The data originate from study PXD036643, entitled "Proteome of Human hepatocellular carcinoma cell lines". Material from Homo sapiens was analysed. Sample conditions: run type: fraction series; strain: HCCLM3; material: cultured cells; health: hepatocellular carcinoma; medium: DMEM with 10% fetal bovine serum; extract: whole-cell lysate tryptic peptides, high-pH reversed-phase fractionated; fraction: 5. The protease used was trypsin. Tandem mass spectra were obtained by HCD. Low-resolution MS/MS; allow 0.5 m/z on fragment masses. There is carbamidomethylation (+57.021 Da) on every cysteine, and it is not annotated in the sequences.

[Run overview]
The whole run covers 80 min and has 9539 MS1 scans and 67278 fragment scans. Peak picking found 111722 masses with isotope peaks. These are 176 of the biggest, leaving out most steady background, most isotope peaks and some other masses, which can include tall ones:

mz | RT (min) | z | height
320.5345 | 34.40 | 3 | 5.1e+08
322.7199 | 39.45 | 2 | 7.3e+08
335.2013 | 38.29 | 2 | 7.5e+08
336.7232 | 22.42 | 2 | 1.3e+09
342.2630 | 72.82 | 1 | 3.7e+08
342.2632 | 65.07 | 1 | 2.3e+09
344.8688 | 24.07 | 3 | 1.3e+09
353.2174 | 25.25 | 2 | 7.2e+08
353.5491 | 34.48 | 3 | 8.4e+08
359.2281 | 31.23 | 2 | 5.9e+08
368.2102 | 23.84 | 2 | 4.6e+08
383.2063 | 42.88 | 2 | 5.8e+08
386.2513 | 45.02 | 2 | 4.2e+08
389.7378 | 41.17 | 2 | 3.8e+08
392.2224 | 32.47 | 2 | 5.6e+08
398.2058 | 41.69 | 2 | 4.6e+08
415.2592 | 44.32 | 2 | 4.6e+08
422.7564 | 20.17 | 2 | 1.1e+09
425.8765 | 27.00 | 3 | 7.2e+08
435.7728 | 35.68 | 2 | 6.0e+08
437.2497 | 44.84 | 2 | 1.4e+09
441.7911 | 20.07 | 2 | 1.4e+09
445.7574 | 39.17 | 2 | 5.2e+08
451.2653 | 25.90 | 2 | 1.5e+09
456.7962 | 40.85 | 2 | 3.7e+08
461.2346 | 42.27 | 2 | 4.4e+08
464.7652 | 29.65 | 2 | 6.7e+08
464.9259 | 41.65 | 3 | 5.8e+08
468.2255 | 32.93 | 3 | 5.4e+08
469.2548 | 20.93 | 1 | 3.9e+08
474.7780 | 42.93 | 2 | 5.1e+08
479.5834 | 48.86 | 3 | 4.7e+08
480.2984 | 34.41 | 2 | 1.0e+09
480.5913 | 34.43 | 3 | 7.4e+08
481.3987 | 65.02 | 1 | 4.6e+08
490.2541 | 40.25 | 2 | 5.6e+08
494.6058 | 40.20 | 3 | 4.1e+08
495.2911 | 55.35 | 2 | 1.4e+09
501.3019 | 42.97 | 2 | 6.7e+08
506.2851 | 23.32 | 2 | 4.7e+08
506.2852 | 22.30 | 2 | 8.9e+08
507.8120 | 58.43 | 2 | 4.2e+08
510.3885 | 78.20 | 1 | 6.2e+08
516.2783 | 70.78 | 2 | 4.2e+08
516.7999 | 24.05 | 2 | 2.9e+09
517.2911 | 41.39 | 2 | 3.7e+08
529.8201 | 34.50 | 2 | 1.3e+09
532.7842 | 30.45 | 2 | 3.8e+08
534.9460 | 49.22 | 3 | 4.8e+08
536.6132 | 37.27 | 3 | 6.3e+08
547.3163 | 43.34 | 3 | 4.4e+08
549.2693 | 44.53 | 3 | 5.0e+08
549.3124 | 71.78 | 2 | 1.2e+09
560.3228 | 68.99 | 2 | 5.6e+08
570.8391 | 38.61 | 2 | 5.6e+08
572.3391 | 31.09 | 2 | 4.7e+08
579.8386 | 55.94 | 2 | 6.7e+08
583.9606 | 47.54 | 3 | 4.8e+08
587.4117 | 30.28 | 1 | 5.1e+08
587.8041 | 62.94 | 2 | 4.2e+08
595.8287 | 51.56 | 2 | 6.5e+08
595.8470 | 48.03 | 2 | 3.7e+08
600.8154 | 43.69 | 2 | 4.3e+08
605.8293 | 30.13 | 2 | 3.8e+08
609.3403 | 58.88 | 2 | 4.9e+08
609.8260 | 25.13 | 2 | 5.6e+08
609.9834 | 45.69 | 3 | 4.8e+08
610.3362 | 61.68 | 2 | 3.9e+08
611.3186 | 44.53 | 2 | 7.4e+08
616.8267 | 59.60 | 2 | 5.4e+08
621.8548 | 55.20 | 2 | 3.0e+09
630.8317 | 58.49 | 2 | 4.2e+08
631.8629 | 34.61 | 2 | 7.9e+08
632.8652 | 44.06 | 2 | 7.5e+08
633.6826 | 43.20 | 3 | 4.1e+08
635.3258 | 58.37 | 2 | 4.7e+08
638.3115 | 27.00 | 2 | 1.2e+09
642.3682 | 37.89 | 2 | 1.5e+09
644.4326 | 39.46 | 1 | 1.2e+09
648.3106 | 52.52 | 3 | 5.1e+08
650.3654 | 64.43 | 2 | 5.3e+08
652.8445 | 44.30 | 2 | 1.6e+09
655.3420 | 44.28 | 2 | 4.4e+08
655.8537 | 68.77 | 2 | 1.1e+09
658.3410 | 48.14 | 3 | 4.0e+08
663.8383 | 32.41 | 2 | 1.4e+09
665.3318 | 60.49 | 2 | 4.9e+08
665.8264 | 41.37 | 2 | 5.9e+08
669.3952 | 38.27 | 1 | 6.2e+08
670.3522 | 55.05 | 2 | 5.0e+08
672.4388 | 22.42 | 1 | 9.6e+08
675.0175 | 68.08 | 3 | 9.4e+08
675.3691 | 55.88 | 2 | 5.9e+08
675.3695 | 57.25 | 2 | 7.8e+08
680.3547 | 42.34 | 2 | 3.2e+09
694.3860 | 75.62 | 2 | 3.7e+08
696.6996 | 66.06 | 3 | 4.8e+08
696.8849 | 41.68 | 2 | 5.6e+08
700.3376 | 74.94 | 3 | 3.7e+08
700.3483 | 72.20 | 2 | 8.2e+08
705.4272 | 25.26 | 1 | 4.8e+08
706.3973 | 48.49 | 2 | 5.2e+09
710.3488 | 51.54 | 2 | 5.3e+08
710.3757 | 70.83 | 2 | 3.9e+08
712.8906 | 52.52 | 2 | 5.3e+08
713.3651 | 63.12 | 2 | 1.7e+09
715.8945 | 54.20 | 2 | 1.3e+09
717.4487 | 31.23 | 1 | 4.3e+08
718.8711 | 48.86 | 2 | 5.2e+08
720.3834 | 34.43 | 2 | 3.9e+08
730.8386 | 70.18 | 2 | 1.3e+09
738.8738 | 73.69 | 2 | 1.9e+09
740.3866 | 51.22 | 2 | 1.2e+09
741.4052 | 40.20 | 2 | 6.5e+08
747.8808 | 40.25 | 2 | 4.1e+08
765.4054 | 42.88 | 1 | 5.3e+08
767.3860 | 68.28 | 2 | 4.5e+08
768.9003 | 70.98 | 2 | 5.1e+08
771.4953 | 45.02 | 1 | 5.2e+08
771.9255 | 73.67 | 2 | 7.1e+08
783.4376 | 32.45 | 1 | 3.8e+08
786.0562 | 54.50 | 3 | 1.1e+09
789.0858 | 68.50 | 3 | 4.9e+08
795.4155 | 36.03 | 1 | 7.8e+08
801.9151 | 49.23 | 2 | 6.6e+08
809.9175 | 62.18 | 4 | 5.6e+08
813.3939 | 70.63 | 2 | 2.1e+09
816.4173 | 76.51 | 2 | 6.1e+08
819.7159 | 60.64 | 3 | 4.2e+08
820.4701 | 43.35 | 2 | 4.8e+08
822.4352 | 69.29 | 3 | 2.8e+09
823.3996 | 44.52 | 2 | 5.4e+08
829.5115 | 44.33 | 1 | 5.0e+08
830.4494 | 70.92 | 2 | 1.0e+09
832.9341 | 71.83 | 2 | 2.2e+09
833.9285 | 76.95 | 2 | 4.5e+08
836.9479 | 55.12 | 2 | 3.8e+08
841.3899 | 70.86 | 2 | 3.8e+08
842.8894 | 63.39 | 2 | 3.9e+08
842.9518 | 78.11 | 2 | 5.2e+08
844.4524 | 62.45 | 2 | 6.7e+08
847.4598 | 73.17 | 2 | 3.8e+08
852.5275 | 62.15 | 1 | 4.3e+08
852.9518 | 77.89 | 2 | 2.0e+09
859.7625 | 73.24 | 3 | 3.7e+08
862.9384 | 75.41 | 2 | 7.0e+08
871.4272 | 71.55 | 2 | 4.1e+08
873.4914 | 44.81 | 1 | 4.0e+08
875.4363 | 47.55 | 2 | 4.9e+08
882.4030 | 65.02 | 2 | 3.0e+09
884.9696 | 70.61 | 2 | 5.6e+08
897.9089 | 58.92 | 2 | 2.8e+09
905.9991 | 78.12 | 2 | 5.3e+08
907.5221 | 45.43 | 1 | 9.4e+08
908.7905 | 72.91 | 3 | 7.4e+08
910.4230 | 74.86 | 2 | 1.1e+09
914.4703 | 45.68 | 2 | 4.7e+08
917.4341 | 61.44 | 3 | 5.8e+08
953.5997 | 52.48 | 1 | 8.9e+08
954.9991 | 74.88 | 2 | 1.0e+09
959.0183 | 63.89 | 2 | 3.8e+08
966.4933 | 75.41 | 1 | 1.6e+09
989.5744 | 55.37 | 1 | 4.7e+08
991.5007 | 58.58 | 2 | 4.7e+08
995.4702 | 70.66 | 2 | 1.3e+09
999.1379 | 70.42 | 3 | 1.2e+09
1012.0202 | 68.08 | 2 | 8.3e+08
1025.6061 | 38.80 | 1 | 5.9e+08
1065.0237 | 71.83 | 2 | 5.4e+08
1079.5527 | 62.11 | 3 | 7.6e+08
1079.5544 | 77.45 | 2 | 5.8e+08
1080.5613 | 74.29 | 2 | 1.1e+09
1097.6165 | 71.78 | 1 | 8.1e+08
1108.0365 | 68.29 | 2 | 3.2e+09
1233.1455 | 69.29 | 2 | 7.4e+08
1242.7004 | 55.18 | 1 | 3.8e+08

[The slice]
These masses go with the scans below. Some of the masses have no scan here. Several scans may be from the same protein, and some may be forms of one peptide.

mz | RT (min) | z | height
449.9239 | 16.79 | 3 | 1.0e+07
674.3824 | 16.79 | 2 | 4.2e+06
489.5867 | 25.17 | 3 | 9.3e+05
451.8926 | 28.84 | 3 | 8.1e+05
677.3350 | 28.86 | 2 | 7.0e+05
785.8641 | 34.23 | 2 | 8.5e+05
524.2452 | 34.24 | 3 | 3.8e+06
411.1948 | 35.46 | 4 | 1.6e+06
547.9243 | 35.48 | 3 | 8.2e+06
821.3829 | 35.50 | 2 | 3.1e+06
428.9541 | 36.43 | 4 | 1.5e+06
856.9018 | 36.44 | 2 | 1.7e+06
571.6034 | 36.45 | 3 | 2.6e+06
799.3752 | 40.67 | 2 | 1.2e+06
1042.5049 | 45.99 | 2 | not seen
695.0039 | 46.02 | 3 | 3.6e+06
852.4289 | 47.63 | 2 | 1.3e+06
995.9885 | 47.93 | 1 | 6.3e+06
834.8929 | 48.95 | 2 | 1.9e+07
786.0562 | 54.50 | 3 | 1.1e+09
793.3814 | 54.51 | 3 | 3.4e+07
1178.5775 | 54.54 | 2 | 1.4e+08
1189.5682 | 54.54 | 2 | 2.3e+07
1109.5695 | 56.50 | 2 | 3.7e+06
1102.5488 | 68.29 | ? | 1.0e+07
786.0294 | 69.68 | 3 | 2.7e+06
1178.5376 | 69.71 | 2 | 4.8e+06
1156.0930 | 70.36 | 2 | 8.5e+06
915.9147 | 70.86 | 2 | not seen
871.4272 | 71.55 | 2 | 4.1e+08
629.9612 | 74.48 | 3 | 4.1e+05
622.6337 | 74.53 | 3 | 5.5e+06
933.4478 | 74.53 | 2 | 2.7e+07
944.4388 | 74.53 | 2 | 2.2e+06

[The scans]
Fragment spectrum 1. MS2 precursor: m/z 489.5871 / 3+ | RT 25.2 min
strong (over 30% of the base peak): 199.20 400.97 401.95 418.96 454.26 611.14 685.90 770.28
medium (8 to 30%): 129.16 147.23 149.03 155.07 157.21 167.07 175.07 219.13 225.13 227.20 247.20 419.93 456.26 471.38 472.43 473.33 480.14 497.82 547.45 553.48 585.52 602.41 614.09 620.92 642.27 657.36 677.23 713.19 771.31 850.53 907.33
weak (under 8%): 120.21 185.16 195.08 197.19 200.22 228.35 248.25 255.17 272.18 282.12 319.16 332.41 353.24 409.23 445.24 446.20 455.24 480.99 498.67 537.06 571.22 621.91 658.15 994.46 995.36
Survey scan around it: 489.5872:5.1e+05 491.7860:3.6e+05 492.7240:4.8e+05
Top candidate: LIFVSHGAGEHSGR, probability 99%
From: Monoglyceride lipase (MGLL, Q99685)
Ion assignments:
770.28,y8
199.20,a2
454.26,y9^2+
497.82,y10^2+
620.92,y12^2+
771.31,y8 isotope
175.07,y1
227.20,b2
642.27,y6
456.26,y4
677.23,y13^2+
547.45,y11^2+
713.19,y7
907.33,y9
994.46,y10
120.21,immonium F
319.16,y3

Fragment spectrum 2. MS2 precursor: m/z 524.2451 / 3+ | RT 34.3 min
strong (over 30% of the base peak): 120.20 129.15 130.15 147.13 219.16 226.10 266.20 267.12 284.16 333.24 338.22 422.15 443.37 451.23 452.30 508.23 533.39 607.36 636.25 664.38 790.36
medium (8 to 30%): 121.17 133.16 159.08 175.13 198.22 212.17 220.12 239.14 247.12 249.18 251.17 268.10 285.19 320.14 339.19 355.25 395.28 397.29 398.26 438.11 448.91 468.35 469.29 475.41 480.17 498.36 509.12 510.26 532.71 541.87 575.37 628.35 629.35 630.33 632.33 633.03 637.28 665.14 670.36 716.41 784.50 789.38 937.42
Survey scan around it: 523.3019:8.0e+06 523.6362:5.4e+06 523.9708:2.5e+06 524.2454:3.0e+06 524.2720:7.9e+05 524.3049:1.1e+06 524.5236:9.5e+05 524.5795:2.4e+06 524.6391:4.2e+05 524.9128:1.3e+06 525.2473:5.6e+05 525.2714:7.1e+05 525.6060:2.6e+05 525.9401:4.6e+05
Top candidate: HEALGQFCCALHK, probability 99%
From: Importin-4 (IPO4, Q8TEX9)
Ion assignments:
120.20,immonium F
267.12,b2
129.15,y1-H2O
147.13,y1
284.16,y2
338.22,b3
226.10,b4^2+
636.25,b6
508.23,b5
451.23,b4
266.20,y2-H2O
532.71,y8^2+
320.14,b3-H2O
468.35,y4 or y7^2+
628.35,y5
249.18,b2-H2O
397.29,y3
239.14,a2

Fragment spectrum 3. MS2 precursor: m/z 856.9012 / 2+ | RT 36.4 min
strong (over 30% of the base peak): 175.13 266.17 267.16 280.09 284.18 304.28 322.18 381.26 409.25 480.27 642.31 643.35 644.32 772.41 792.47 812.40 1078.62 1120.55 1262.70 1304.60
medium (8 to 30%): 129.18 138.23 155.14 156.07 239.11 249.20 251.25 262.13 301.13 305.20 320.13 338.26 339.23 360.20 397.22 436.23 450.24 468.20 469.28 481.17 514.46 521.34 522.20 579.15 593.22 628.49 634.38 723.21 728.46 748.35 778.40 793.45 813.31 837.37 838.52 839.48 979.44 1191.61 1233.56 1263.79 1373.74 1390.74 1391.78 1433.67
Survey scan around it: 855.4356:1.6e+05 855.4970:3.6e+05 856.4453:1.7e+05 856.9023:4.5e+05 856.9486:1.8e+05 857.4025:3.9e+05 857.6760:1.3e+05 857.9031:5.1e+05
Relative to scan 2, this peptide measures about 142.07 Da heavier. Shared peaks include scan 2's y2 and y3. Moved by the same mass: that scan's b2 to 409.25 (b4 here), b3 to 480.27 (b5 here), b4 to 593.22 (b6 here), b6 to 778.40 (b8 here).
Top candidate: AAHEALGQFCCALHK, probability 99%
From: Importin-4 (IPO4, Q8TEX9)
Ion assignments:
280.09,b3
409.25,b4
266.17,y2-H2O
480.27,b5
284.18,y2
1304.60,y11
1120.55,y9
450.24,y4-H2O
778.40,b8
593.22,b6
262.13,b3-H2O
1233.56,y10
129.18,y1-H2O
468.20,y4 or y7^2+
1433.67,y12
397.22,y3
481.17,b5 isotope

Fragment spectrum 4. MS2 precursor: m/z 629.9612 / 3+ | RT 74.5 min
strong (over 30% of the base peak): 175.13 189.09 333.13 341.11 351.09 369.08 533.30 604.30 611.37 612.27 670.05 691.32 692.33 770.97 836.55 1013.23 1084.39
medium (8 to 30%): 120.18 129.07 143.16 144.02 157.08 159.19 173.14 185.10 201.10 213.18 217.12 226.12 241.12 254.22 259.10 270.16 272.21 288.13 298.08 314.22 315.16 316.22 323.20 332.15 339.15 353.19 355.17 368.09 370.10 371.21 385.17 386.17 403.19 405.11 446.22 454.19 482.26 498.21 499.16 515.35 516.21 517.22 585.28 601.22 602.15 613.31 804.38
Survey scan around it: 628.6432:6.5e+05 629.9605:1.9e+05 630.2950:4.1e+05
Top candidate: DTMSDQALEALSASLGTR and a sodium ion in place of a proton (+21.982 Da), position not fixed by the fragments, probability 90%
From: Isoform 5 of Calpastatin (CAST, P20810-5) (or a close relative)
Ion assignments:
770.97,y15^2+
691.32,y7
836.55,y16^2+
533.30,y5
1013.23,b9
692.33,y7 isotope
175.13,y1
189.09,a2
1084.39,b10
604.30,y6
333.13,y3
157.08,y1-H2O
516.21,y5-NH3
315.16,y3-H2O
217.12,b2
804.38,y8
259.10,y2-NH3
498.21,b9-H2O^2+
446.22,y4

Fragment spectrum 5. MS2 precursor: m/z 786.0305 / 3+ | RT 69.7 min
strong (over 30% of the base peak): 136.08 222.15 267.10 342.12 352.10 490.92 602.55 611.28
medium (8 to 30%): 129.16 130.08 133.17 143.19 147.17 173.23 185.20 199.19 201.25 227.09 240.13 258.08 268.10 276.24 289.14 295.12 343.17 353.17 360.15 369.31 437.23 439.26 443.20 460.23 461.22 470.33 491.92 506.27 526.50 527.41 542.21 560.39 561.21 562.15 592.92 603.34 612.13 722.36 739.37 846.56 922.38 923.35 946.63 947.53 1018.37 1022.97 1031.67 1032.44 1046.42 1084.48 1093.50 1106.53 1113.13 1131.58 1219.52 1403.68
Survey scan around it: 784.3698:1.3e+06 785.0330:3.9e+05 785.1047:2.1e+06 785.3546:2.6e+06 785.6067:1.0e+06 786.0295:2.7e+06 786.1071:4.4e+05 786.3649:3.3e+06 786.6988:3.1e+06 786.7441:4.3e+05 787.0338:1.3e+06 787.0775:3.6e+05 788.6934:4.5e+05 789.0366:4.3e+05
Top candidate: MYGISLCQAILDETKGDYEK, carrying a sodium ion in place of a proton (+21.982 Da) at an undetermined site, probability 90%
From: Annexin A1 (ANXA1, P04083)
Ion assignments:
267.10,a2
136.08,immonium Y
352.10,b3
602.55,y15^3+
611.28,y5
946.63,y16^2+
295.12,b2
258.08,y2-H2O
439.26,y3
129.16,y1-H2O
1031.67,y18^2+
1113.13,y19^2+
846.56,y14^2+
147.17,y1
353.17,b3 isotope
1219.52,y10
560.39,b10-H2O^2+
722.36,y6-NH3
739.37,y6
1403.68,y12
276.24,y2
437.23,a4
1106.53,y9

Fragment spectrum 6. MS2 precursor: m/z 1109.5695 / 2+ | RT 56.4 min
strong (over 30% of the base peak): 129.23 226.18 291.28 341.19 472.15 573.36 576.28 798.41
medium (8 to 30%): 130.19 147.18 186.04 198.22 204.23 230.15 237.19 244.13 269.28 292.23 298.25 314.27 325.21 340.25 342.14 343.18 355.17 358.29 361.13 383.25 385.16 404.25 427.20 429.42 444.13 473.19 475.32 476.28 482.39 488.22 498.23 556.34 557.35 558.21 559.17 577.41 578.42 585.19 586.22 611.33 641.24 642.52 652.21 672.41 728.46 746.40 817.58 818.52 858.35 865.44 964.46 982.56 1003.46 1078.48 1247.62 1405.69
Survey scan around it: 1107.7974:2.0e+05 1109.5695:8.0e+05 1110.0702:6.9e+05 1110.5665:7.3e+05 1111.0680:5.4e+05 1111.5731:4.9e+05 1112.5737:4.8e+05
Top candidate: TKPQDMISAGGESVAGITAISGK, probability 95%
From: Isoform 5 of Calpastatin (CAST, P20810-5) (or a close relative)
Ion assignments:
291.28,y3
576.28,y6
129.23,y1-H2O
404.25,y4
204.23,y2
475.32,y5
147.18,y1
817.58,y9
577.41,y6 isotope
746.40,y8
230.15,b2
672.41,y7-NH3
728.46,y8-H2O

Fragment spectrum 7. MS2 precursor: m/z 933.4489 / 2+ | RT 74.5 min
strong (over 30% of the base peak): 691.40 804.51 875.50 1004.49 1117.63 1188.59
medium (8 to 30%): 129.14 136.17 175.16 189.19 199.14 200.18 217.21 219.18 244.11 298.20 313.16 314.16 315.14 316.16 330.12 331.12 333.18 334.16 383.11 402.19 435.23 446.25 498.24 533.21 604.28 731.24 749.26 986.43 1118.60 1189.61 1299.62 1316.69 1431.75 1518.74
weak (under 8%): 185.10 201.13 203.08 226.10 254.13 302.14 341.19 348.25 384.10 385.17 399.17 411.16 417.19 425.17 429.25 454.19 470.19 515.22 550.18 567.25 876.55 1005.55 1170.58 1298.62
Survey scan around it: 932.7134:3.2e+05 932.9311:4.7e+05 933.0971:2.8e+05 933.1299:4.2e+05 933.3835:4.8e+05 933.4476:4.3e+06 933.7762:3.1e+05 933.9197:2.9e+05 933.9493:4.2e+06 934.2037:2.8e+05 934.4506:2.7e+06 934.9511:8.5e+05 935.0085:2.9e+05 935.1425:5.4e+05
Compared with scan 4, the neutral mass is about 21.98 Da lighter. Recurring here: that scan's b2, y1, y3, y4, y5, y6, y7 and y8.
Top candidate: DTMSDQALEALSASLGTR, probability 99%
From: Isoform 5 of Calpastatin (CAST, P20810-5) (or a close relative)
Ion assignments:
1004.49,y10
1117.63,y11
875.50,y9
691.40,y7
1188.59,y12
804.51,y8
533.21,y5
1316.69,y13
604.28,y6
330.12,b3-H2O
333.18,y3
316.16,y3-NH3
175.16,y1
217.21,b2
1431.75,y14
749.26,b7
986.43,y10-H2O
199.14,b2-H2O
1299.62,y13-NH3
446.25,y4
315.14,y3-H2O
1118.60,y11 isotope
189.19,a2
1518.74,y15
1189.61,y12 isotope
731.24,b7-H2O
435.23,b4
515.22,y5-H2O
1005.55,y10 isotope
348.25,b3
417.19,b4-H2O
876.55,y9 isotope
1170.58,y12-H2O
550.18,b5
1298.62,y13-H2O

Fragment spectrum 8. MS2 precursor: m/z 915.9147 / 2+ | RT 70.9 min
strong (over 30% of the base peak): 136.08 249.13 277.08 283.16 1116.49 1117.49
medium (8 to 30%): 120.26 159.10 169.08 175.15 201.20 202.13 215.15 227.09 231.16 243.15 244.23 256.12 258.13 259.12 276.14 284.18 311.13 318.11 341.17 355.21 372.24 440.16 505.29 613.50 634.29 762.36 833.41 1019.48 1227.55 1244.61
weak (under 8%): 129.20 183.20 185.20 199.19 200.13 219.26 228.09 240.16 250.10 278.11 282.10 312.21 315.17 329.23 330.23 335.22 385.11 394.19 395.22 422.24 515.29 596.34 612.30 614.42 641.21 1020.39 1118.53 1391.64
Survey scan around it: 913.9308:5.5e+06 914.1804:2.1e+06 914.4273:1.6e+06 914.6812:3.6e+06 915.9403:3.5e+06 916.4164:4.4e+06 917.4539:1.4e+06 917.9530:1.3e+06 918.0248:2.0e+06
Top candidate: EFYFQPWAQEAVCR, probability 99%
From: SWI/SNF-related matrix-associated actin-dependent regulator of chromatin subfamily D member 1 (SMARCD1, Q96GM5)
Ion assignments:
1116.49,y9
136.08,immonium Y
1117.49,y9 isotope
277.08,b2
249.13,a2
505.29,y4
833.41,y7
259.12,b2-H2O
120.26,immonium F
175.15,y1
159.10,immonium W
762.36,y6
440.16,b3
1244.61,y10
318.11,y2-NH3
1227.55,y10-NH3
1019.48,y8
634.29,y5
1391.64,y11
422.24,b3-H2O
335.22,y2
1020.39,y8 isotope

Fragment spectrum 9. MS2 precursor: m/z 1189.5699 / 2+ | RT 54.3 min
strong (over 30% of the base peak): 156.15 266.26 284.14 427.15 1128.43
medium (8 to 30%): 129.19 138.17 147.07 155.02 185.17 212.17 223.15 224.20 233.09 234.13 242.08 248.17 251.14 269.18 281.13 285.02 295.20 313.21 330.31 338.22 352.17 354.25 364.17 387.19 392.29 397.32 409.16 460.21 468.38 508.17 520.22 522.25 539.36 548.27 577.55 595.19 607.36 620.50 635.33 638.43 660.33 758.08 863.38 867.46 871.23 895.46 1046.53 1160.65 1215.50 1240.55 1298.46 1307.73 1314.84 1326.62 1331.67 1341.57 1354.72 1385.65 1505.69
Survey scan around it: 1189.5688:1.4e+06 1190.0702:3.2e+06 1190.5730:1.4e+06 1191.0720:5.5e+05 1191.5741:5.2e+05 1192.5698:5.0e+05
Top candidate: not identified

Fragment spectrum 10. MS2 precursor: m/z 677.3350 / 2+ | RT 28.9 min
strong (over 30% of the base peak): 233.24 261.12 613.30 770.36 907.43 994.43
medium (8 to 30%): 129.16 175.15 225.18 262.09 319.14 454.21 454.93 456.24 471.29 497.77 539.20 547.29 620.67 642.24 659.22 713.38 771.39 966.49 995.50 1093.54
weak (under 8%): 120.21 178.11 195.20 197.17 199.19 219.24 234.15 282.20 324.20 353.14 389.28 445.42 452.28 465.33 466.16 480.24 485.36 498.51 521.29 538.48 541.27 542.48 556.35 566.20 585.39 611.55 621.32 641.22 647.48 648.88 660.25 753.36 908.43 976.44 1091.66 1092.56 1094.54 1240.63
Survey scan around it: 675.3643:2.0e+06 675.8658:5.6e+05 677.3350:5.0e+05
Compared with scan 1, the neutral mass is about 113.08 Da lighter. The peaks in common include that scan's y7, y8, y9, y9^2+, y10, y10^2+, y11^2+ and y12^2+.
Top candidate: IFVSHGAGEHSGR, probability 99%
From: Monoglyceride lipase (MGLL, Q99685)
Ion assignments:
770.36,y8
994.43,y10
261.12,b2
233.24,a2
907.43,y9
454.21,y9^2+
713.38,y7
497.77,y10^2+
1093.54,y11
642.24,y6
456.24,y4
771.39,y8 isotope
620.67,y12^2+
547.29,y11^2+
175.15,y1
995.50,y10 isotope
319.14,y3
753.36,y8-NH3
976.44,y10-H2O
908.43,y9 isotope
585.39,y5
641.22,b6
1240.63,y12
556.35,a5
120.21,immonium F

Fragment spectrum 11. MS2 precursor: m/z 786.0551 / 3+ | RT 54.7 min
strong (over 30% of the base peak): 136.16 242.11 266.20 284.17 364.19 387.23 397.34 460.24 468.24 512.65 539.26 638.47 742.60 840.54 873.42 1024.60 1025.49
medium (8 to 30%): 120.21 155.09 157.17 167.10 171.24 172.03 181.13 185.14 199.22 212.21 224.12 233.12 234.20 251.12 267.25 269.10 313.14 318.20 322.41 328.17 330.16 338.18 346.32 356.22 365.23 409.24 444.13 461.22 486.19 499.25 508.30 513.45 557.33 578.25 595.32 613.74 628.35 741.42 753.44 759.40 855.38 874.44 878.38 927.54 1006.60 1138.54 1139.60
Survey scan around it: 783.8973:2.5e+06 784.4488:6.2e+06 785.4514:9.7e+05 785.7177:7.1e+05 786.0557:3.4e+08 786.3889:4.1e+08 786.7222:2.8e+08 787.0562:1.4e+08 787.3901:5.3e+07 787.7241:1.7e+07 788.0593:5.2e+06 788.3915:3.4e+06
Top candidate: GGPGSAVSPYPTFNPSSDVAALHK, probability 99%
From: Annexin A1 (ANXA1, P04083)
Ion assignments:
1024.60,y10
284.17,y2
266.20,y2-H2O
1025.49,y10 isotope
468.24,y4
873.42,b10
136.16,immonium Y
742.60,y14^2+
397.34,y3
539.26,y5
638.47,y6
840.54,y8
199.22,y3^2+
927.54,y9
409.24,b6-H2O
508.30,b7-H2O
1138.54,y11
212.21,b3
595.32,b8-H2O
328.17,a5
120.21,immonium F
855.38,b10-H2O
251.12,b4-H2O
753.44,y7
1139.60,y11 isotope
1006.60,y10-H2O
356.22,b5
338.18,b5-H2O
874.44,b10 isotope
269.10,b4

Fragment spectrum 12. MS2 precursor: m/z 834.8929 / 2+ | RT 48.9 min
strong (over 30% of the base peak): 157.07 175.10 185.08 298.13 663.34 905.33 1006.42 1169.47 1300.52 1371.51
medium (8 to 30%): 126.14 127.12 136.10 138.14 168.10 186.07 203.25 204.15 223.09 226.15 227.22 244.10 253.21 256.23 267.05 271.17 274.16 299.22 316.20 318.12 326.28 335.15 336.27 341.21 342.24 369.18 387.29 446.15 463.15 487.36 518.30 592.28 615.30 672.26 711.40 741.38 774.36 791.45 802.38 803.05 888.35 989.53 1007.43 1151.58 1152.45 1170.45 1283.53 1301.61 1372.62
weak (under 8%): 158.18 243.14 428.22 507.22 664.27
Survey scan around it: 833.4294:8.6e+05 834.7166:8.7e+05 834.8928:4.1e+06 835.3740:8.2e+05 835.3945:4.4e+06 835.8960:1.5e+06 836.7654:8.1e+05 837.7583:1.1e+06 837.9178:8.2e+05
Top candidate: ALLAMYTNQAEQCR, probability 99%
From: Signal recognition particle subunit SRP72 (SRP72, O76094)
Ion assignments:
1169.47,y9
185.08,b2
1006.42,y8
298.13,b3
1300.52,y10
157.07,a2
1371.51,y11
663.34,b6 or y5
905.33,y7
175.10,y1
369.18,b4
463.15,y3
1170.45,y9 isotope
791.45,y6
592.28,y4
1152.45,y9-NH3
318.12,y2-NH3
335.15,y2
1283.53,y10-NH3
136.10,immonium Y
1007.43,y8 isotope
774.36,y6-NH3
1301.61,y10 isotope
446.15,y3-NH3
1372.62,y11 isotope
341.21,a4
888.35,y7-NH3

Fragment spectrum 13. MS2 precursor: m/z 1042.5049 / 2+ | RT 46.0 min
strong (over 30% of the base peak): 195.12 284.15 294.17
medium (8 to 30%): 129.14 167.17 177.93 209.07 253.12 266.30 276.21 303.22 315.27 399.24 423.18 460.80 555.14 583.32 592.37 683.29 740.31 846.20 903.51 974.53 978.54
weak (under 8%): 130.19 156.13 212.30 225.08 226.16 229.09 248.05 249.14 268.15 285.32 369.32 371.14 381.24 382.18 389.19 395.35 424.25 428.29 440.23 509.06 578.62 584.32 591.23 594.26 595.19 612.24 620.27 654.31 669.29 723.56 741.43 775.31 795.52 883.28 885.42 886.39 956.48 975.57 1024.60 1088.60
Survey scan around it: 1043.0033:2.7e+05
Top candidate: GHVECVNSLIAYGGNIDHK as its M+1 isotope, probability 99%
From: Ankyrin repeat and SOCS box protein 9 (ASB9, Q96DX5)
Ion assignments:
195.12,b2
294.17,b3
284.15,y2
167.17,a2
978.54,b9-H2O
740.31,y7
423.18,b4
266.30,a3 or y2-H2O
399.24,y3
903.51,y8
276.21,b3-H2O
683.29,y6
974.53,y9
129.14,y1-H2O
583.32,b5
885.42,y8-H2O
741.43,y7 isotope
883.28,b8
956.48,y9-H2O
381.24,y3-H2O
395.35,a4
424.25,b4 isotope
654.31,a6

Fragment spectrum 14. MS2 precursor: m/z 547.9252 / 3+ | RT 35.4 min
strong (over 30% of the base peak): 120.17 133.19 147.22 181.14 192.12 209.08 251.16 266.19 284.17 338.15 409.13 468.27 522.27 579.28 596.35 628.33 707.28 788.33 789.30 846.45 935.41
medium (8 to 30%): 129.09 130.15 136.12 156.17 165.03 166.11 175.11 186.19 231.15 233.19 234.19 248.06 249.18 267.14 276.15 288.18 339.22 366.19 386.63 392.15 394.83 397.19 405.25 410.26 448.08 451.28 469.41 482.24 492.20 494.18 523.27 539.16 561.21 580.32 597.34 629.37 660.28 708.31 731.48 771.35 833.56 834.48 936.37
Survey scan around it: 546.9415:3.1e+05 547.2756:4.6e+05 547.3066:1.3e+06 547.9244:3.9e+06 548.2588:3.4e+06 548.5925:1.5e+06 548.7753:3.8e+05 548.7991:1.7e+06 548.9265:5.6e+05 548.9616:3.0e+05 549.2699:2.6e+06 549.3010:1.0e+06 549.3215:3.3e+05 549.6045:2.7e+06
Compared with scan 3, the neutral mass is about 71.03 Da lighter. The peaks in common include scan 3's y2 and y3. Moved by the same mass: that scan's b3 to 209.08 (b2 here), b4 to 338.15 (b3 here), b5 to 409.13 (b4 here), b6 to 522.27 (b5 here), b8 to 707.28 (b7 here).
Top candidate: AHEALGQFCCALHK, probability 99%
From: Importin-4 (IPO4, Q8TEX9)
Ion assignments:
284.17,y2
209.08,b2
409.13,b4
338.15,b3
522.27,b5
788.33,y6
628.33,y5
707.28,b7
935.41,y7
579.28,b6
266.19,y2-H2O
468.27,y4
181.14,a2
120.17,immonium F
147.22,y1
397.19,y3
129.09,y1-H2O
629.37,y5 isotope
708.31,b7 isotope
410.26,b4 isotope
523.27,b5 isotope
936.37,y7 isotope
394.83,y6^2+
771.35,y6-NH3
451.28,y4-NH3
561.21,y9^2+ or b6-H2O
580.32,b6 isotope

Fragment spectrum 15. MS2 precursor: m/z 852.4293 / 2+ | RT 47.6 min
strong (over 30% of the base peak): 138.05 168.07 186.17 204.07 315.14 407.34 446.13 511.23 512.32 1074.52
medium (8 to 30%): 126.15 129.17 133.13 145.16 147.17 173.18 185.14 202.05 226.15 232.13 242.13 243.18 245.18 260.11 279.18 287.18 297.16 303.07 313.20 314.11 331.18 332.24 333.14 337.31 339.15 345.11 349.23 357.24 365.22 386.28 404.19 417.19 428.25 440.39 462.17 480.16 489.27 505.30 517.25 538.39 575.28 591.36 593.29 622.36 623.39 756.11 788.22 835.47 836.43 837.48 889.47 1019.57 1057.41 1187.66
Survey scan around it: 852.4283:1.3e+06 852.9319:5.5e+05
Top candidate: TACALIGQGQLNQAMK, probability 99%
From: Signal recognition particle subunit SRP72 (SRP72, O76094)
Ion assignments:
315.14,b3-H2O
1074.52,y10
147.17,y1
129.17,y1-H2O
333.14,b3
349.23,y3
260.11,y2-H2O
404.19,b4
591.36,y5
889.47,y8
1187.66,y11
173.18,b2
489.27,a5
145.16,a2
517.25,b5
331.18,y3-H2O

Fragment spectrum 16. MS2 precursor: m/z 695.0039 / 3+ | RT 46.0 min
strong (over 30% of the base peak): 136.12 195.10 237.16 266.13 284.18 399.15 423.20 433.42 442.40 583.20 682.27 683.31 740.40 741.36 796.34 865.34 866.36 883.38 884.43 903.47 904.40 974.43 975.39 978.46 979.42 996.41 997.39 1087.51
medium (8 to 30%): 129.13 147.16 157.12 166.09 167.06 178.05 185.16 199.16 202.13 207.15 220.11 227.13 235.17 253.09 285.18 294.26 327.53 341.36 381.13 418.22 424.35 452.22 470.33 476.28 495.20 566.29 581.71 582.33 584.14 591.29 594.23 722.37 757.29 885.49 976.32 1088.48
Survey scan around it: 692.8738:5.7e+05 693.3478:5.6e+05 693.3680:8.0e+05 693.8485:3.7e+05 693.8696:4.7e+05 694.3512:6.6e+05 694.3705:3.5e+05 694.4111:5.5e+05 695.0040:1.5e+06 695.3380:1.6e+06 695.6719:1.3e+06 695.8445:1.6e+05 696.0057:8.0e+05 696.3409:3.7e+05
Top candidate: GHVECVNSLIAYGGNIDHK, probability 99%
From: Ankyrin repeat and SOCS box protein 9 (ASB9, Q96DX5)
Ion assignments:
740.40,y7
284.18,y2
974.43,y9
442.40,b8^2+
883.38,b8
136.12,immonium Y
903.47,y8
195.10,b2
865.34,b8-H2O
682.27,b6
399.15,y3
583.20,b5
996.41,b9
975.39,y9 isotope
884.43,b8 isotope
741.36,y7 isotope
683.31,y6
266.13,a3 or y2-H2O
904.40,y8 isotope
423.20,b4
796.34,b7
997.39,b9 isotope
1087.51,y10
294.26,b3
129.13,y1-H2O
147.16,y1
452.22,y8^2+
1088.48,y10 isotope
167.06,a2
722.37,y7-H2O
584.14,b5 isotope
381.13,y3-H2O

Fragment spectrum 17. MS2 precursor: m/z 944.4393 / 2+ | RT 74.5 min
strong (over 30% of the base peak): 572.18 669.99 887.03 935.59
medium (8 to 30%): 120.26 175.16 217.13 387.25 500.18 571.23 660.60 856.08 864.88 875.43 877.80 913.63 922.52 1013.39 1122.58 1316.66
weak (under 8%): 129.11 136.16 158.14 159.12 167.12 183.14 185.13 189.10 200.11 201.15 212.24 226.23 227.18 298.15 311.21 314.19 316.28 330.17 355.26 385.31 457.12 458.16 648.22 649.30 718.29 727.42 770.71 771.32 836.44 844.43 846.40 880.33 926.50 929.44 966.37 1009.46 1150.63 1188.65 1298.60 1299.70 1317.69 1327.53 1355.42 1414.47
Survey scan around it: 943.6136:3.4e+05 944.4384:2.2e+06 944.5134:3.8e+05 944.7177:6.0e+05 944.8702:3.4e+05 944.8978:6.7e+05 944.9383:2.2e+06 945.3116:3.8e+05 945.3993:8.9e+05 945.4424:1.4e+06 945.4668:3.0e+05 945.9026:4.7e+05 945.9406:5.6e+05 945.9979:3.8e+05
The same neutral mass as scan 4, at another charge and at about the same time. The peaks in common include scan 4's b2, b9, y1 and y16^2+.
Top candidate: DTMSDQALEALSASLGTR + a sodium ion in place of a proton (+21.982 Da) (site open), probability 90%
From: Isoform 5 of Calpastatin (CAST, P20810-5) (or a close relative)
Ion assignments:
887.03,y17^2+
935.59,parent-H2O^2+
572.18,b5
175.16,y1
1316.66,y13
875.43,y9
1013.39,b9
217.13,b2
330.17,b3-H2O
836.44,y16^2+
200.11,b2-NH3
1188.65,y12
1299.70,y13-NH3
727.42,y14^2+
189.10,a2
771.32,b7
158.14,y1-NH3
1317.69,y13 isotope

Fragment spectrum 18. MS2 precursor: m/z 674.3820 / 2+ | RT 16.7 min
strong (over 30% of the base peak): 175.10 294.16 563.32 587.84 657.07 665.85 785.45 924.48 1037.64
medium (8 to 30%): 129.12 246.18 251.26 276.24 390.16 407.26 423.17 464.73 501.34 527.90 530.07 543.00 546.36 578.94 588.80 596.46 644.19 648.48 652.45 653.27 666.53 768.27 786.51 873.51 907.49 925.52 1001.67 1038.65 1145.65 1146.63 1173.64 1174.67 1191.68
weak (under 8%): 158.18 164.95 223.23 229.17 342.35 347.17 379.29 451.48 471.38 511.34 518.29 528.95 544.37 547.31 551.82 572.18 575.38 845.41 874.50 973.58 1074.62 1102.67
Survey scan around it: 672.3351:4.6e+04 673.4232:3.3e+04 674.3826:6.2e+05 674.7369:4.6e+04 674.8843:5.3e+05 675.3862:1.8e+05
Top candidate: GVHLRPVNQTAR, probability 99%
From: Shootin-1 (SHTN1, A0MZ66)
Ion assignments:
785.45,y7
665.85,parent-H2O^2+
294.16,b3
924.48,y8-NH3
175.10,y1
563.32,b5
1145.65,a11
276.24,b3-H2O
1173.64,b11
546.36,b5-NH3
786.51,y7 isotope
1191.68,y10
925.52,y8-NH3 isotope
527.90,y9^2+
407.26,b4
129.12,a2
501.34,b9^2+
873.51,b8
246.18,y2
596.46,y10^2+
1001.67,b9
551.82,b10^2+
158.18,y1-NH3
229.17,y2-NH3
874.50,b8 isotope
1074.62,a10
1102.67,b10
379.29,a4
973.58,a9
347.17,y3
547.31,b5-NH3 isotope
471.38,y8^2+

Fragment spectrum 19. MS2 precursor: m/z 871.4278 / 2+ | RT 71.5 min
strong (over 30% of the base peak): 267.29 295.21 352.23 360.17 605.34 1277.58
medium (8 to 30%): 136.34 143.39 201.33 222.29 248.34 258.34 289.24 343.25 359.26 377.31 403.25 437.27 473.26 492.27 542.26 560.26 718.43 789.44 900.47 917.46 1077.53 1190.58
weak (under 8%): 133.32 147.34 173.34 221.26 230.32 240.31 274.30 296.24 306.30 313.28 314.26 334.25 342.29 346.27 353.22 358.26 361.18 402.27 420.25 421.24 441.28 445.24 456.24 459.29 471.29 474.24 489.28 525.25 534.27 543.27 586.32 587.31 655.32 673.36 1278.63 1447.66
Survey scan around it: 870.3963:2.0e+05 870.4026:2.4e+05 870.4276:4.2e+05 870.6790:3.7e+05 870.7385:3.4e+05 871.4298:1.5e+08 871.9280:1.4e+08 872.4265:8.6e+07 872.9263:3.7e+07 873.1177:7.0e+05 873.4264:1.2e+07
Compared with scan 5, this peptide measures about 614.23 Da lighter. Shared peaks include that scan's b2, b3 and y1. Shifted by that mass: scan 5's y9 to 492.27 (y4 here), y10 to 605.34 (y5 here), y12 to 789.44 (y7 here).
Top candidate: MYGISLCQAILDETK, probability 99%
From: Annexin A1 (ANXA1, P04083)
Ion assignments:
267.29,a2
352.23,b3
295.21,b2
605.34,y5
1277.58,y11
360.17,y3-NH3
1077.53,y9
492.27,y4
789.44,y7
718.43,y6
248.34,y2
359.26,y3-H2O
136.34,immonium Y
1190.58,y10
437.27,a4
377.31,y3
917.46,y8
900.47,y8-NH3
361.18,y3-NH3 isotope
147.34,y1
353.22,b3 isotope
459.29,y8^2+
534.27,b5-H2O
1447.66,y13
334.25,b3-H2O
230.32,y2-H2O
1278.63,y11 isotope

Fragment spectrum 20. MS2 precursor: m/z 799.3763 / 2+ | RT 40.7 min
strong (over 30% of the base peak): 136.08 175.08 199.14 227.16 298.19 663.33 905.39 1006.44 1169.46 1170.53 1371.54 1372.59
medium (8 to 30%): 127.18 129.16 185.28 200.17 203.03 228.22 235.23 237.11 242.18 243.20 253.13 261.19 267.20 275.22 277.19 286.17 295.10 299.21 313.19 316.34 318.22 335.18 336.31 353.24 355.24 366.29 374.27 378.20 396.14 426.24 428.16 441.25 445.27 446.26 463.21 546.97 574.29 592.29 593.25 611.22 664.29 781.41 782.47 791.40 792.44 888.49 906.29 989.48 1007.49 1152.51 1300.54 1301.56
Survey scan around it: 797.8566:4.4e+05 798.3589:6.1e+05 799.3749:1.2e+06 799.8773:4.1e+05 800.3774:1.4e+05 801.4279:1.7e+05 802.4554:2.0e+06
Compared with scan 12, the neutral mass is about 71.03 Da lighter. The peaks in common include that scan's y2, y3, y6, y7, y8, y9, y10 and y11. Moved by the same mass: scan 12's b3 to 227.16 (b2 here), b4 to 298.19 (b3 here).
Top candidate: LLAMYTNQAEQCR, probability 99%
From: Signal recognition particle subunit SRP72 (SRP72, O76094)
Ion assignments:
227.16,b2
199.14,a2
298.19,b3
1006.44,y8
1169.46,y9
1170.53,y9 isotope
1371.54,y11
663.33,y5
905.39,y7
1372.59,y11 isotope
136.08,immonium Y
175.08,y1
1007.49,y8 isotope
1300.54,y10
463.21,y3
592.29,y4 or b5
1301.56,y10 isotope
335.18,y2
906.29,y7 isotope
445.27,y3-H2O
791.40,y6
664.29,y5 isotope
396.14,y6^2+
989.48,b9-NH3
574.29,b5-H2O

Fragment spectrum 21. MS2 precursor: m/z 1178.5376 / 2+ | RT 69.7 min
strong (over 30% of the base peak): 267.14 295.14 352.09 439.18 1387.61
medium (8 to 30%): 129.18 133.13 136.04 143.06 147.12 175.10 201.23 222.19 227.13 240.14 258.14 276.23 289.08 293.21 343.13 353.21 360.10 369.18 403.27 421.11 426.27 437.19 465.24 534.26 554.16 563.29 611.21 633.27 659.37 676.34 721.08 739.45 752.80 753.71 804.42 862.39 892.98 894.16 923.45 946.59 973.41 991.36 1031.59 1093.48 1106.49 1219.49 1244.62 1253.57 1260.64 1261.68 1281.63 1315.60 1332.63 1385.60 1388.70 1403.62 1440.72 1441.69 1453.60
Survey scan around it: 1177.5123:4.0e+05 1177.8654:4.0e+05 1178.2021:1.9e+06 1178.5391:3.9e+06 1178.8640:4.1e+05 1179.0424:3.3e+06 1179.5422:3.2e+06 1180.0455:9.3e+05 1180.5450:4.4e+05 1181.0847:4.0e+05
Same neutral mass as scan 5, in a different charge state and at about the same time. Recurring here: that scan's y3, y5, y6, y9, y10, y12, y16^2+ and y18^2+.
Top candidate: MYGISLCQAILDETKGDYEK + a sodium ion in place of a proton (+21.982 Da) (site open), probability 90%
From: Annexin A1 (ANXA1, P04083)
Ion assignments:
352.09,b3
267.14,a2
1387.61,b12
295.14,b2
439.18,y3
611.21,y5
136.04,immonium Y
258.14,y2-H2O
437.19,a4
1403.62,y12
1219.49,y10
534.26,b5-H2O
1388.70,b12 isotope
1031.59,y18^2+
1332.63,y11
1315.60,y11-NH3
147.12,y1
554.16,y4
739.45,y6
276.23,y2
1385.60,y12-H2O
465.24,b4
946.59,y16^2+
353.21,b3 isotope
1106.49,y9

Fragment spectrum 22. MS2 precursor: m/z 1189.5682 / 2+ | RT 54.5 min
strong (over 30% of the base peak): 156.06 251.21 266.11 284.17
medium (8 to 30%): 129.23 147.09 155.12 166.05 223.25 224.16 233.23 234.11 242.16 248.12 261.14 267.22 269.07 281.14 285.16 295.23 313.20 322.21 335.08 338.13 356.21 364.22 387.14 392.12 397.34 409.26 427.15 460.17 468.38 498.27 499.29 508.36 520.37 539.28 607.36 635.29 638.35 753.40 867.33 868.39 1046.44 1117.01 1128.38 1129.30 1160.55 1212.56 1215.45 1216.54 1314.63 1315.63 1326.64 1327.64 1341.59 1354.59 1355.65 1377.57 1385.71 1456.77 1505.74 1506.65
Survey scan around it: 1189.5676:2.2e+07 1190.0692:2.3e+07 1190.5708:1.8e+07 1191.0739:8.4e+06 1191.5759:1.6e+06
Relative to scan 11, the neutral mass is about 21.98 Da heavier. The peaks in common include that scan's b4, b5, y2, y3, y4, y5 and y6. Moved by the same mass, divided by the ion's charge: scan 11's y10 to 1046.44, y11 to 1160.55, y14^2+ to 753.40.
Top candidate: GGPGSAVSPYPTFNPSSDVAALHK, carrying a sodium ion in place of a proton (+21.982 Da) at an undetermined site, probability 90%
From: Annexin A1 (ANXA1, P04083)
Ion assignments:
284.17,y2
266.11,y2-H2O
251.21,b4-H2O
269.07,b4
409.26,b6-H2O
129.23,y1-H2O
1046.44,y10
427.15,b6
397.34,y3
338.13,b5-H2O
1506.65,y14 isotope
468.38,y4
1505.74,y14
508.36,b7-H2O
539.28,y5
498.27,a7
638.35,y6
356.21,b5
1315.63,b14-NH3
147.09,y1
1160.55,y11
753.40,y14^2+
1314.63,b14-H2O

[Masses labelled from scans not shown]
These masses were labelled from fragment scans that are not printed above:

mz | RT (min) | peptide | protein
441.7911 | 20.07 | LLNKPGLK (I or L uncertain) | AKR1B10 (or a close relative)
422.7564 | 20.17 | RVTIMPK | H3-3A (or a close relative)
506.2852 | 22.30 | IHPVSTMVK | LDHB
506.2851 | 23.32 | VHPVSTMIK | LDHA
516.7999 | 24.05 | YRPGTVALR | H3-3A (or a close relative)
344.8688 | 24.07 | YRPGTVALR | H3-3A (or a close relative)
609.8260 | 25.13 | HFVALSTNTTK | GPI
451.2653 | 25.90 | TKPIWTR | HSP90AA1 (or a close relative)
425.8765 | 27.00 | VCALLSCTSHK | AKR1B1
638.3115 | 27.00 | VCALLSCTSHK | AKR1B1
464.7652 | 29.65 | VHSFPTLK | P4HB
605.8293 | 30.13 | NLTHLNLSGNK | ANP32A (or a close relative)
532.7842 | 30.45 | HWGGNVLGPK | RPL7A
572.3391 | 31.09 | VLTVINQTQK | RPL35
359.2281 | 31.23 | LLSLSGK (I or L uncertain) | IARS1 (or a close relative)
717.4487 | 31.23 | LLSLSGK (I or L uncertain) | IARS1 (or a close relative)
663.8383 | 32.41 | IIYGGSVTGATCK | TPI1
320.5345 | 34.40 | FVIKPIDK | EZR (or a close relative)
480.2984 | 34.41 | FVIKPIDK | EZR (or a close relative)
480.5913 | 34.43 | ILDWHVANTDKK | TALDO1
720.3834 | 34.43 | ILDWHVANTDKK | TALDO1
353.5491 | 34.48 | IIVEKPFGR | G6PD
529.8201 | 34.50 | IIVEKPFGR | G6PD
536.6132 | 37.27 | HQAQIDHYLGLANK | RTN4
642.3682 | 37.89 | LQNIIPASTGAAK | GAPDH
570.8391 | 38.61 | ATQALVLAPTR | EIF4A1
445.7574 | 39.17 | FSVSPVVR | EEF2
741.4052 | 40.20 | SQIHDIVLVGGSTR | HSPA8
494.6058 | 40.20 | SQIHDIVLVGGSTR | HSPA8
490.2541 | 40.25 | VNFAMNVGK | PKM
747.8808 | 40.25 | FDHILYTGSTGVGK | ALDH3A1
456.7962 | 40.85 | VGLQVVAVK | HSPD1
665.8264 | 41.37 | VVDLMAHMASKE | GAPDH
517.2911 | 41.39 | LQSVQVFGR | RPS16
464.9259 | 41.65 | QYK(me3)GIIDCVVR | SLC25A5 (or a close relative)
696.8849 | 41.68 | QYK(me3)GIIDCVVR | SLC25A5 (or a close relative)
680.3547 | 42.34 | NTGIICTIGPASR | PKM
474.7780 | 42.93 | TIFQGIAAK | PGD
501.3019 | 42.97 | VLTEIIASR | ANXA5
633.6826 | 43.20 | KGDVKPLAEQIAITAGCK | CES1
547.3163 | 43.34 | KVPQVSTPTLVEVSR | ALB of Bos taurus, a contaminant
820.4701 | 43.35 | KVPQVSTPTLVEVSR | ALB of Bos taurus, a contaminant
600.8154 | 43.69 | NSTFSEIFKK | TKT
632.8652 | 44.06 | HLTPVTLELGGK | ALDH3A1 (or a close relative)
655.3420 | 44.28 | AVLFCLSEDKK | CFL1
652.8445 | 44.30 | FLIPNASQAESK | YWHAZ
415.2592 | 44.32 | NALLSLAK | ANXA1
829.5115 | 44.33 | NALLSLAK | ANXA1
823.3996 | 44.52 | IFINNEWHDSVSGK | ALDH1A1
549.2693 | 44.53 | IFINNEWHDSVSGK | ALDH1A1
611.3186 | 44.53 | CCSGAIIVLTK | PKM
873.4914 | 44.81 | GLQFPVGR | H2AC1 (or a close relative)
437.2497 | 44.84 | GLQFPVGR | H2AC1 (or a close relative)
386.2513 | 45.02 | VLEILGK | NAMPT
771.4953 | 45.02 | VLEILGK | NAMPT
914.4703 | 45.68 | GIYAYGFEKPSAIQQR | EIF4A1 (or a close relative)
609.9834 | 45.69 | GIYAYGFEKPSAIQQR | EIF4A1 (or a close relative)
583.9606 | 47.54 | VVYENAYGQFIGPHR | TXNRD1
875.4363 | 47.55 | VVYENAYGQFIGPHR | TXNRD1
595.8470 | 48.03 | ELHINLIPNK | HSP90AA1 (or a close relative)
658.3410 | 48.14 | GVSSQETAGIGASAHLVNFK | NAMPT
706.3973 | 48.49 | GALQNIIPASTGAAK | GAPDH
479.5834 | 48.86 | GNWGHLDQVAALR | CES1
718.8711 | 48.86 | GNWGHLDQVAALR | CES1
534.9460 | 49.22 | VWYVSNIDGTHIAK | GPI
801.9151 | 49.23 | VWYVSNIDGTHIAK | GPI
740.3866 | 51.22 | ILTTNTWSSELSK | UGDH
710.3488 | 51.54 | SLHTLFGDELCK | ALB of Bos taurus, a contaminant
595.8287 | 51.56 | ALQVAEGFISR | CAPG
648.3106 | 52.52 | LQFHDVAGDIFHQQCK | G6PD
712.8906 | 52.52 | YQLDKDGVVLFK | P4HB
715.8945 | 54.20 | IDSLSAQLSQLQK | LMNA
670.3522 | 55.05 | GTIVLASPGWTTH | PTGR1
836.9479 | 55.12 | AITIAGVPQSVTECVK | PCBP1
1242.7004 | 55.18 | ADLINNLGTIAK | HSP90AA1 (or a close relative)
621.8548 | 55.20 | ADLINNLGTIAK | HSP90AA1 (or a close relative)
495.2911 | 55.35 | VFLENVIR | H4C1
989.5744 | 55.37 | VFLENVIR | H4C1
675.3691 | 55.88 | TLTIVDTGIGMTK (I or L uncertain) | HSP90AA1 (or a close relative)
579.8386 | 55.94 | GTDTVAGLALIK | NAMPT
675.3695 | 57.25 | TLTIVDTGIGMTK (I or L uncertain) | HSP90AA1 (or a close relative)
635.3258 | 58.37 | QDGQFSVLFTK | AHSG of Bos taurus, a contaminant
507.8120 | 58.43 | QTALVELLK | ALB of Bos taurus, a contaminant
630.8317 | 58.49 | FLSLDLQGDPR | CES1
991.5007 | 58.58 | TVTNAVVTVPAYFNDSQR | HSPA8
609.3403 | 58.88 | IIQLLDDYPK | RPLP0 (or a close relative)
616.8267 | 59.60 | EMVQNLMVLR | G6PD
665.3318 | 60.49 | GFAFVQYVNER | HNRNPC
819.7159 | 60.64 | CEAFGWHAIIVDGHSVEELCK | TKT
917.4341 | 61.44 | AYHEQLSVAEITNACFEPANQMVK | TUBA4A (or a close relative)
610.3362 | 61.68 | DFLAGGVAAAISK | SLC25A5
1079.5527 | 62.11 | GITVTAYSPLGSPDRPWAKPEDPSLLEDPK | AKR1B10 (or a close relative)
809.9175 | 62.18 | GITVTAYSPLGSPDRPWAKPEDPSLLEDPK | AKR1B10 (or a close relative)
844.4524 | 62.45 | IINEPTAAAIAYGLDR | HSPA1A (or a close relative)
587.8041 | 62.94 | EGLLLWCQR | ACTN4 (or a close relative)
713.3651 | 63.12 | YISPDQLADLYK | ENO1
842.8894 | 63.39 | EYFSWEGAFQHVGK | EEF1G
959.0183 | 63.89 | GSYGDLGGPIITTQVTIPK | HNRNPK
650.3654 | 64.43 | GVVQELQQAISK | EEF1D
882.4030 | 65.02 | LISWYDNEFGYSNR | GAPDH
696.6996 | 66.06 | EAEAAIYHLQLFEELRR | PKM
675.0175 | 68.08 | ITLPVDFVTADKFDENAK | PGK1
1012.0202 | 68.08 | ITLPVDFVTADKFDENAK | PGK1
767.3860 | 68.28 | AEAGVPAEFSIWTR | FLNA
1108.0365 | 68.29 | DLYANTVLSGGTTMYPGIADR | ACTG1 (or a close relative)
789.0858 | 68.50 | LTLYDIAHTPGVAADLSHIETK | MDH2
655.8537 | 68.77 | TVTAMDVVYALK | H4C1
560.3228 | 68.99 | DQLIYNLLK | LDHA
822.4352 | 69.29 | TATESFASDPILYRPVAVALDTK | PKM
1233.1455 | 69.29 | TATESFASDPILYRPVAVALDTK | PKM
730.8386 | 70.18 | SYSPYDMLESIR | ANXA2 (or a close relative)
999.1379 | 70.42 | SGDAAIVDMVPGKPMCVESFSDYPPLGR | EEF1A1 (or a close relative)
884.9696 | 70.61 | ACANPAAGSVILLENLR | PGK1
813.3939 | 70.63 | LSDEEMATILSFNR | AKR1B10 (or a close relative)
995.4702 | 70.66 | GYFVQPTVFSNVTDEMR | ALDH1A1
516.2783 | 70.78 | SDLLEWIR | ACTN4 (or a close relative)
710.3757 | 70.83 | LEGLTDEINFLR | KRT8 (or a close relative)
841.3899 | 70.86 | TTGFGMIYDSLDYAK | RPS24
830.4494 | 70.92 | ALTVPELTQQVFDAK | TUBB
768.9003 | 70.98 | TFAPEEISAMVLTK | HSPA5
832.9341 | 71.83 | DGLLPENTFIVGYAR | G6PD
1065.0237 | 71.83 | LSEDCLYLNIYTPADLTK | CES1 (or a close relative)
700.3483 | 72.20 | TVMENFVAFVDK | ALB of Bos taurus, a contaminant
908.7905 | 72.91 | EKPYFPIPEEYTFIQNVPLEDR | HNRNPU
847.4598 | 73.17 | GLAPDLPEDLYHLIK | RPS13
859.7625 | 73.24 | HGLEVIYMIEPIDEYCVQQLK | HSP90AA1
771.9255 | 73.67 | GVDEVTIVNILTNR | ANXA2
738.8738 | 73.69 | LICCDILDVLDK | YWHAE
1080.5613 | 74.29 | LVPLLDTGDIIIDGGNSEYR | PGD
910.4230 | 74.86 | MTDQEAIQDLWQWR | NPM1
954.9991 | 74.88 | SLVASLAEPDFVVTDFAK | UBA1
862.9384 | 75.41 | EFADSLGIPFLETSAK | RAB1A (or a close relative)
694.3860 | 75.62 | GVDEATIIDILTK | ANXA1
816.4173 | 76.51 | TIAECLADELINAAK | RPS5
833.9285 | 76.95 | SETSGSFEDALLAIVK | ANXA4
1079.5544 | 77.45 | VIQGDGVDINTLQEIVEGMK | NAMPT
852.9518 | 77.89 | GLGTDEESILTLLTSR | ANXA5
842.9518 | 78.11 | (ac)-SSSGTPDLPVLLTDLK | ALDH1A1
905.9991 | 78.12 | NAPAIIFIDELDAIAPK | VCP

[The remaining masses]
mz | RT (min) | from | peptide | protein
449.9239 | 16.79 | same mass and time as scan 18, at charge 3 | GVHLRPVNQTAR | SHTN1
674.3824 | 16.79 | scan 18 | GVHLRPVNQTAR | SHTN1
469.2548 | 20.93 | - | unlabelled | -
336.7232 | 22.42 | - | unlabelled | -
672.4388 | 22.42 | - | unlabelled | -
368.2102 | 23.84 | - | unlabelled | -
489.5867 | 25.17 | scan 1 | LIFVSHGAGEHSGR | MGLL
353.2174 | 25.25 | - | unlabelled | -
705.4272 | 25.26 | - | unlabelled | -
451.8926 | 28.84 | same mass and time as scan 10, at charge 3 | IFVSHGAGEHSGR | MGLL
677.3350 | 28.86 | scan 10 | IFVSHGAGEHSGR | MGLL
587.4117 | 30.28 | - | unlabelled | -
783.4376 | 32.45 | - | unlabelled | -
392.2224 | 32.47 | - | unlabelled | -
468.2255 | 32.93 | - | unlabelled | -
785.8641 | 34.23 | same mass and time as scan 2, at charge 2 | HEALGQFCCALHK | IPO4
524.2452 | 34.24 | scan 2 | HEALGQFCCALHK | IPO4
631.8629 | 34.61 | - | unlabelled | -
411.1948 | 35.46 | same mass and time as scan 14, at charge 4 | AHEALGQFCCALHK | IPO4
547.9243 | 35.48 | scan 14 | AHEALGQFCCALHK | IPO4
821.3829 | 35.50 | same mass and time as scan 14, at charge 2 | AHEALGQFCCALHK | IPO4
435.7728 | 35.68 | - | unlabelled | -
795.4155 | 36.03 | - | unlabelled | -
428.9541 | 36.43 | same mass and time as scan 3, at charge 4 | AAHEALGQFCCALHK | IPO4
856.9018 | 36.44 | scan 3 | AAHEALGQFCCALHK | IPO4
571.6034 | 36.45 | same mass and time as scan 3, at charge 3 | AAHEALGQFCCALHK | IPO4
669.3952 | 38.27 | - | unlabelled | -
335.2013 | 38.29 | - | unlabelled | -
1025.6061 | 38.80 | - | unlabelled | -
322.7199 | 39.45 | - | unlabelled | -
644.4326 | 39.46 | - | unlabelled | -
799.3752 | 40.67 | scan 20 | LLAMYTNQAEQCR | SRP72
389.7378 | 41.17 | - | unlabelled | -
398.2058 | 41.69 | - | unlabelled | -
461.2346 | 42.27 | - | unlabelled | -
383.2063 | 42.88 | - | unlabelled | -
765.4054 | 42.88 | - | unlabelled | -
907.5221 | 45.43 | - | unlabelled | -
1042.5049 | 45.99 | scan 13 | GHVECVNSLIAYGGNIDHK as its M+1 isotope | ASB9
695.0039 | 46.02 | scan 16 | GHVECVNSLIAYGGNIDHK | ASB9
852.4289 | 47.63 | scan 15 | TACALIGQGQLNQAMK | SRP72
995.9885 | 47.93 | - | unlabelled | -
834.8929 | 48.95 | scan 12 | ALLAMYTNQAEQCR | SRP72
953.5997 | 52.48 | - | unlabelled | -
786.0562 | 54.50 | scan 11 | GGPGSAVSPYPTFNPSSDVAALHK | ANXA1
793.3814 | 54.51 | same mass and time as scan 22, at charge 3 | GGPGSAVSPYPTFNPSSDVAALHK with a sodium ion in place of a proton (+21.982 Da); the site is not settled | ANXA1
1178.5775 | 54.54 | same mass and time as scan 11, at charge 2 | GGPGSAVSPYPTFNPSSDVAALHK | ANXA1
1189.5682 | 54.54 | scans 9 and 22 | GGPGSAVSPYPTFNPSSDVAALHK, carrying a sodium ion in place of a proton (+21.982 Da) at an undetermined site | ANXA1
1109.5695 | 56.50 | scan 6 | TKPQDMISAGGESVAGITAISGK | CAST (or a close relative)
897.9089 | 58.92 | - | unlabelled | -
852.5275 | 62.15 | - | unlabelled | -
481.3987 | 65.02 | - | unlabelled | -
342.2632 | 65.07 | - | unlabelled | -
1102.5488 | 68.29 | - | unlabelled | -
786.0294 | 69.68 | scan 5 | MYGISLCQAILDETKGDYEK and a sodium ion in place of a proton (+21.982 Da), position not fixed by the fragments | ANXA1
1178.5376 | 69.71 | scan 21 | MYGISLCQAILDETKGDYEK and a sodium ion in place of a proton (+21.982 Da), position not fixed by the fragments | ANXA1
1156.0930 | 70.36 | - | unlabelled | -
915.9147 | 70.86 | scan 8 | EFYFQPWAQEAVCR | SMARCD1
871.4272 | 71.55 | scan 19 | MYGISLCQAILDETK | ANXA1
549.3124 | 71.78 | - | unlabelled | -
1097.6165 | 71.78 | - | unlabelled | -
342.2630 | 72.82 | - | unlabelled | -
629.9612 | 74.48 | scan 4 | DTMSDQALEALSASLGTR, carrying a sodium ion in place of a proton (+21.982 Da) at an undetermined site | CAST (or a close relative)
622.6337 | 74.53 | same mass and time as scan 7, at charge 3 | DTMSDQALEALSASLGTR | CAST (or a close relative)
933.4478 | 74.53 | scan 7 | DTMSDQALEALSASLGTR | CAST (or a close relative)
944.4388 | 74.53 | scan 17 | DTMSDQALEALSASLGTR with a sodium ion in place of a proton (+21.982 Da) (unlocalised) | CAST (or a close relative)
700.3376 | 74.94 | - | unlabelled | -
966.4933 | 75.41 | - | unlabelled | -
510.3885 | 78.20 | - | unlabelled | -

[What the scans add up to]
- Scans 1 and 10: 2 peptides of Monoglyceride lipase (MGLL, Q99685). These scans cover residues 44-57 of its 303 residues.
- Scans 2, 3 and 14: 3 peptides of Importin-4 (IPO4, Q8TEX9). These scans cover residues 716-730 of its 1081 residues.
- Scans 4, 6, 7 and 17: 2 peptides of Isoform 5 of Calpastatin (CAST, P20810-5). These scans cover residues 162-184 and 332-349 of its 756 residues. Each could also come from a close relative.
- Scans 5, 11, 19, 21 and 22: 3 peptides of Annexin A1 (ANXA1, P04083). These scans cover residues 30-53 and 318-337 of its 346 residues.
- Scans 12, 15 and 20: 3 peptides of Signal recognition particle subunit SRP72 (SRP72, O76094). These scans cover residues 182-197 and 311-324 of its 671 residues.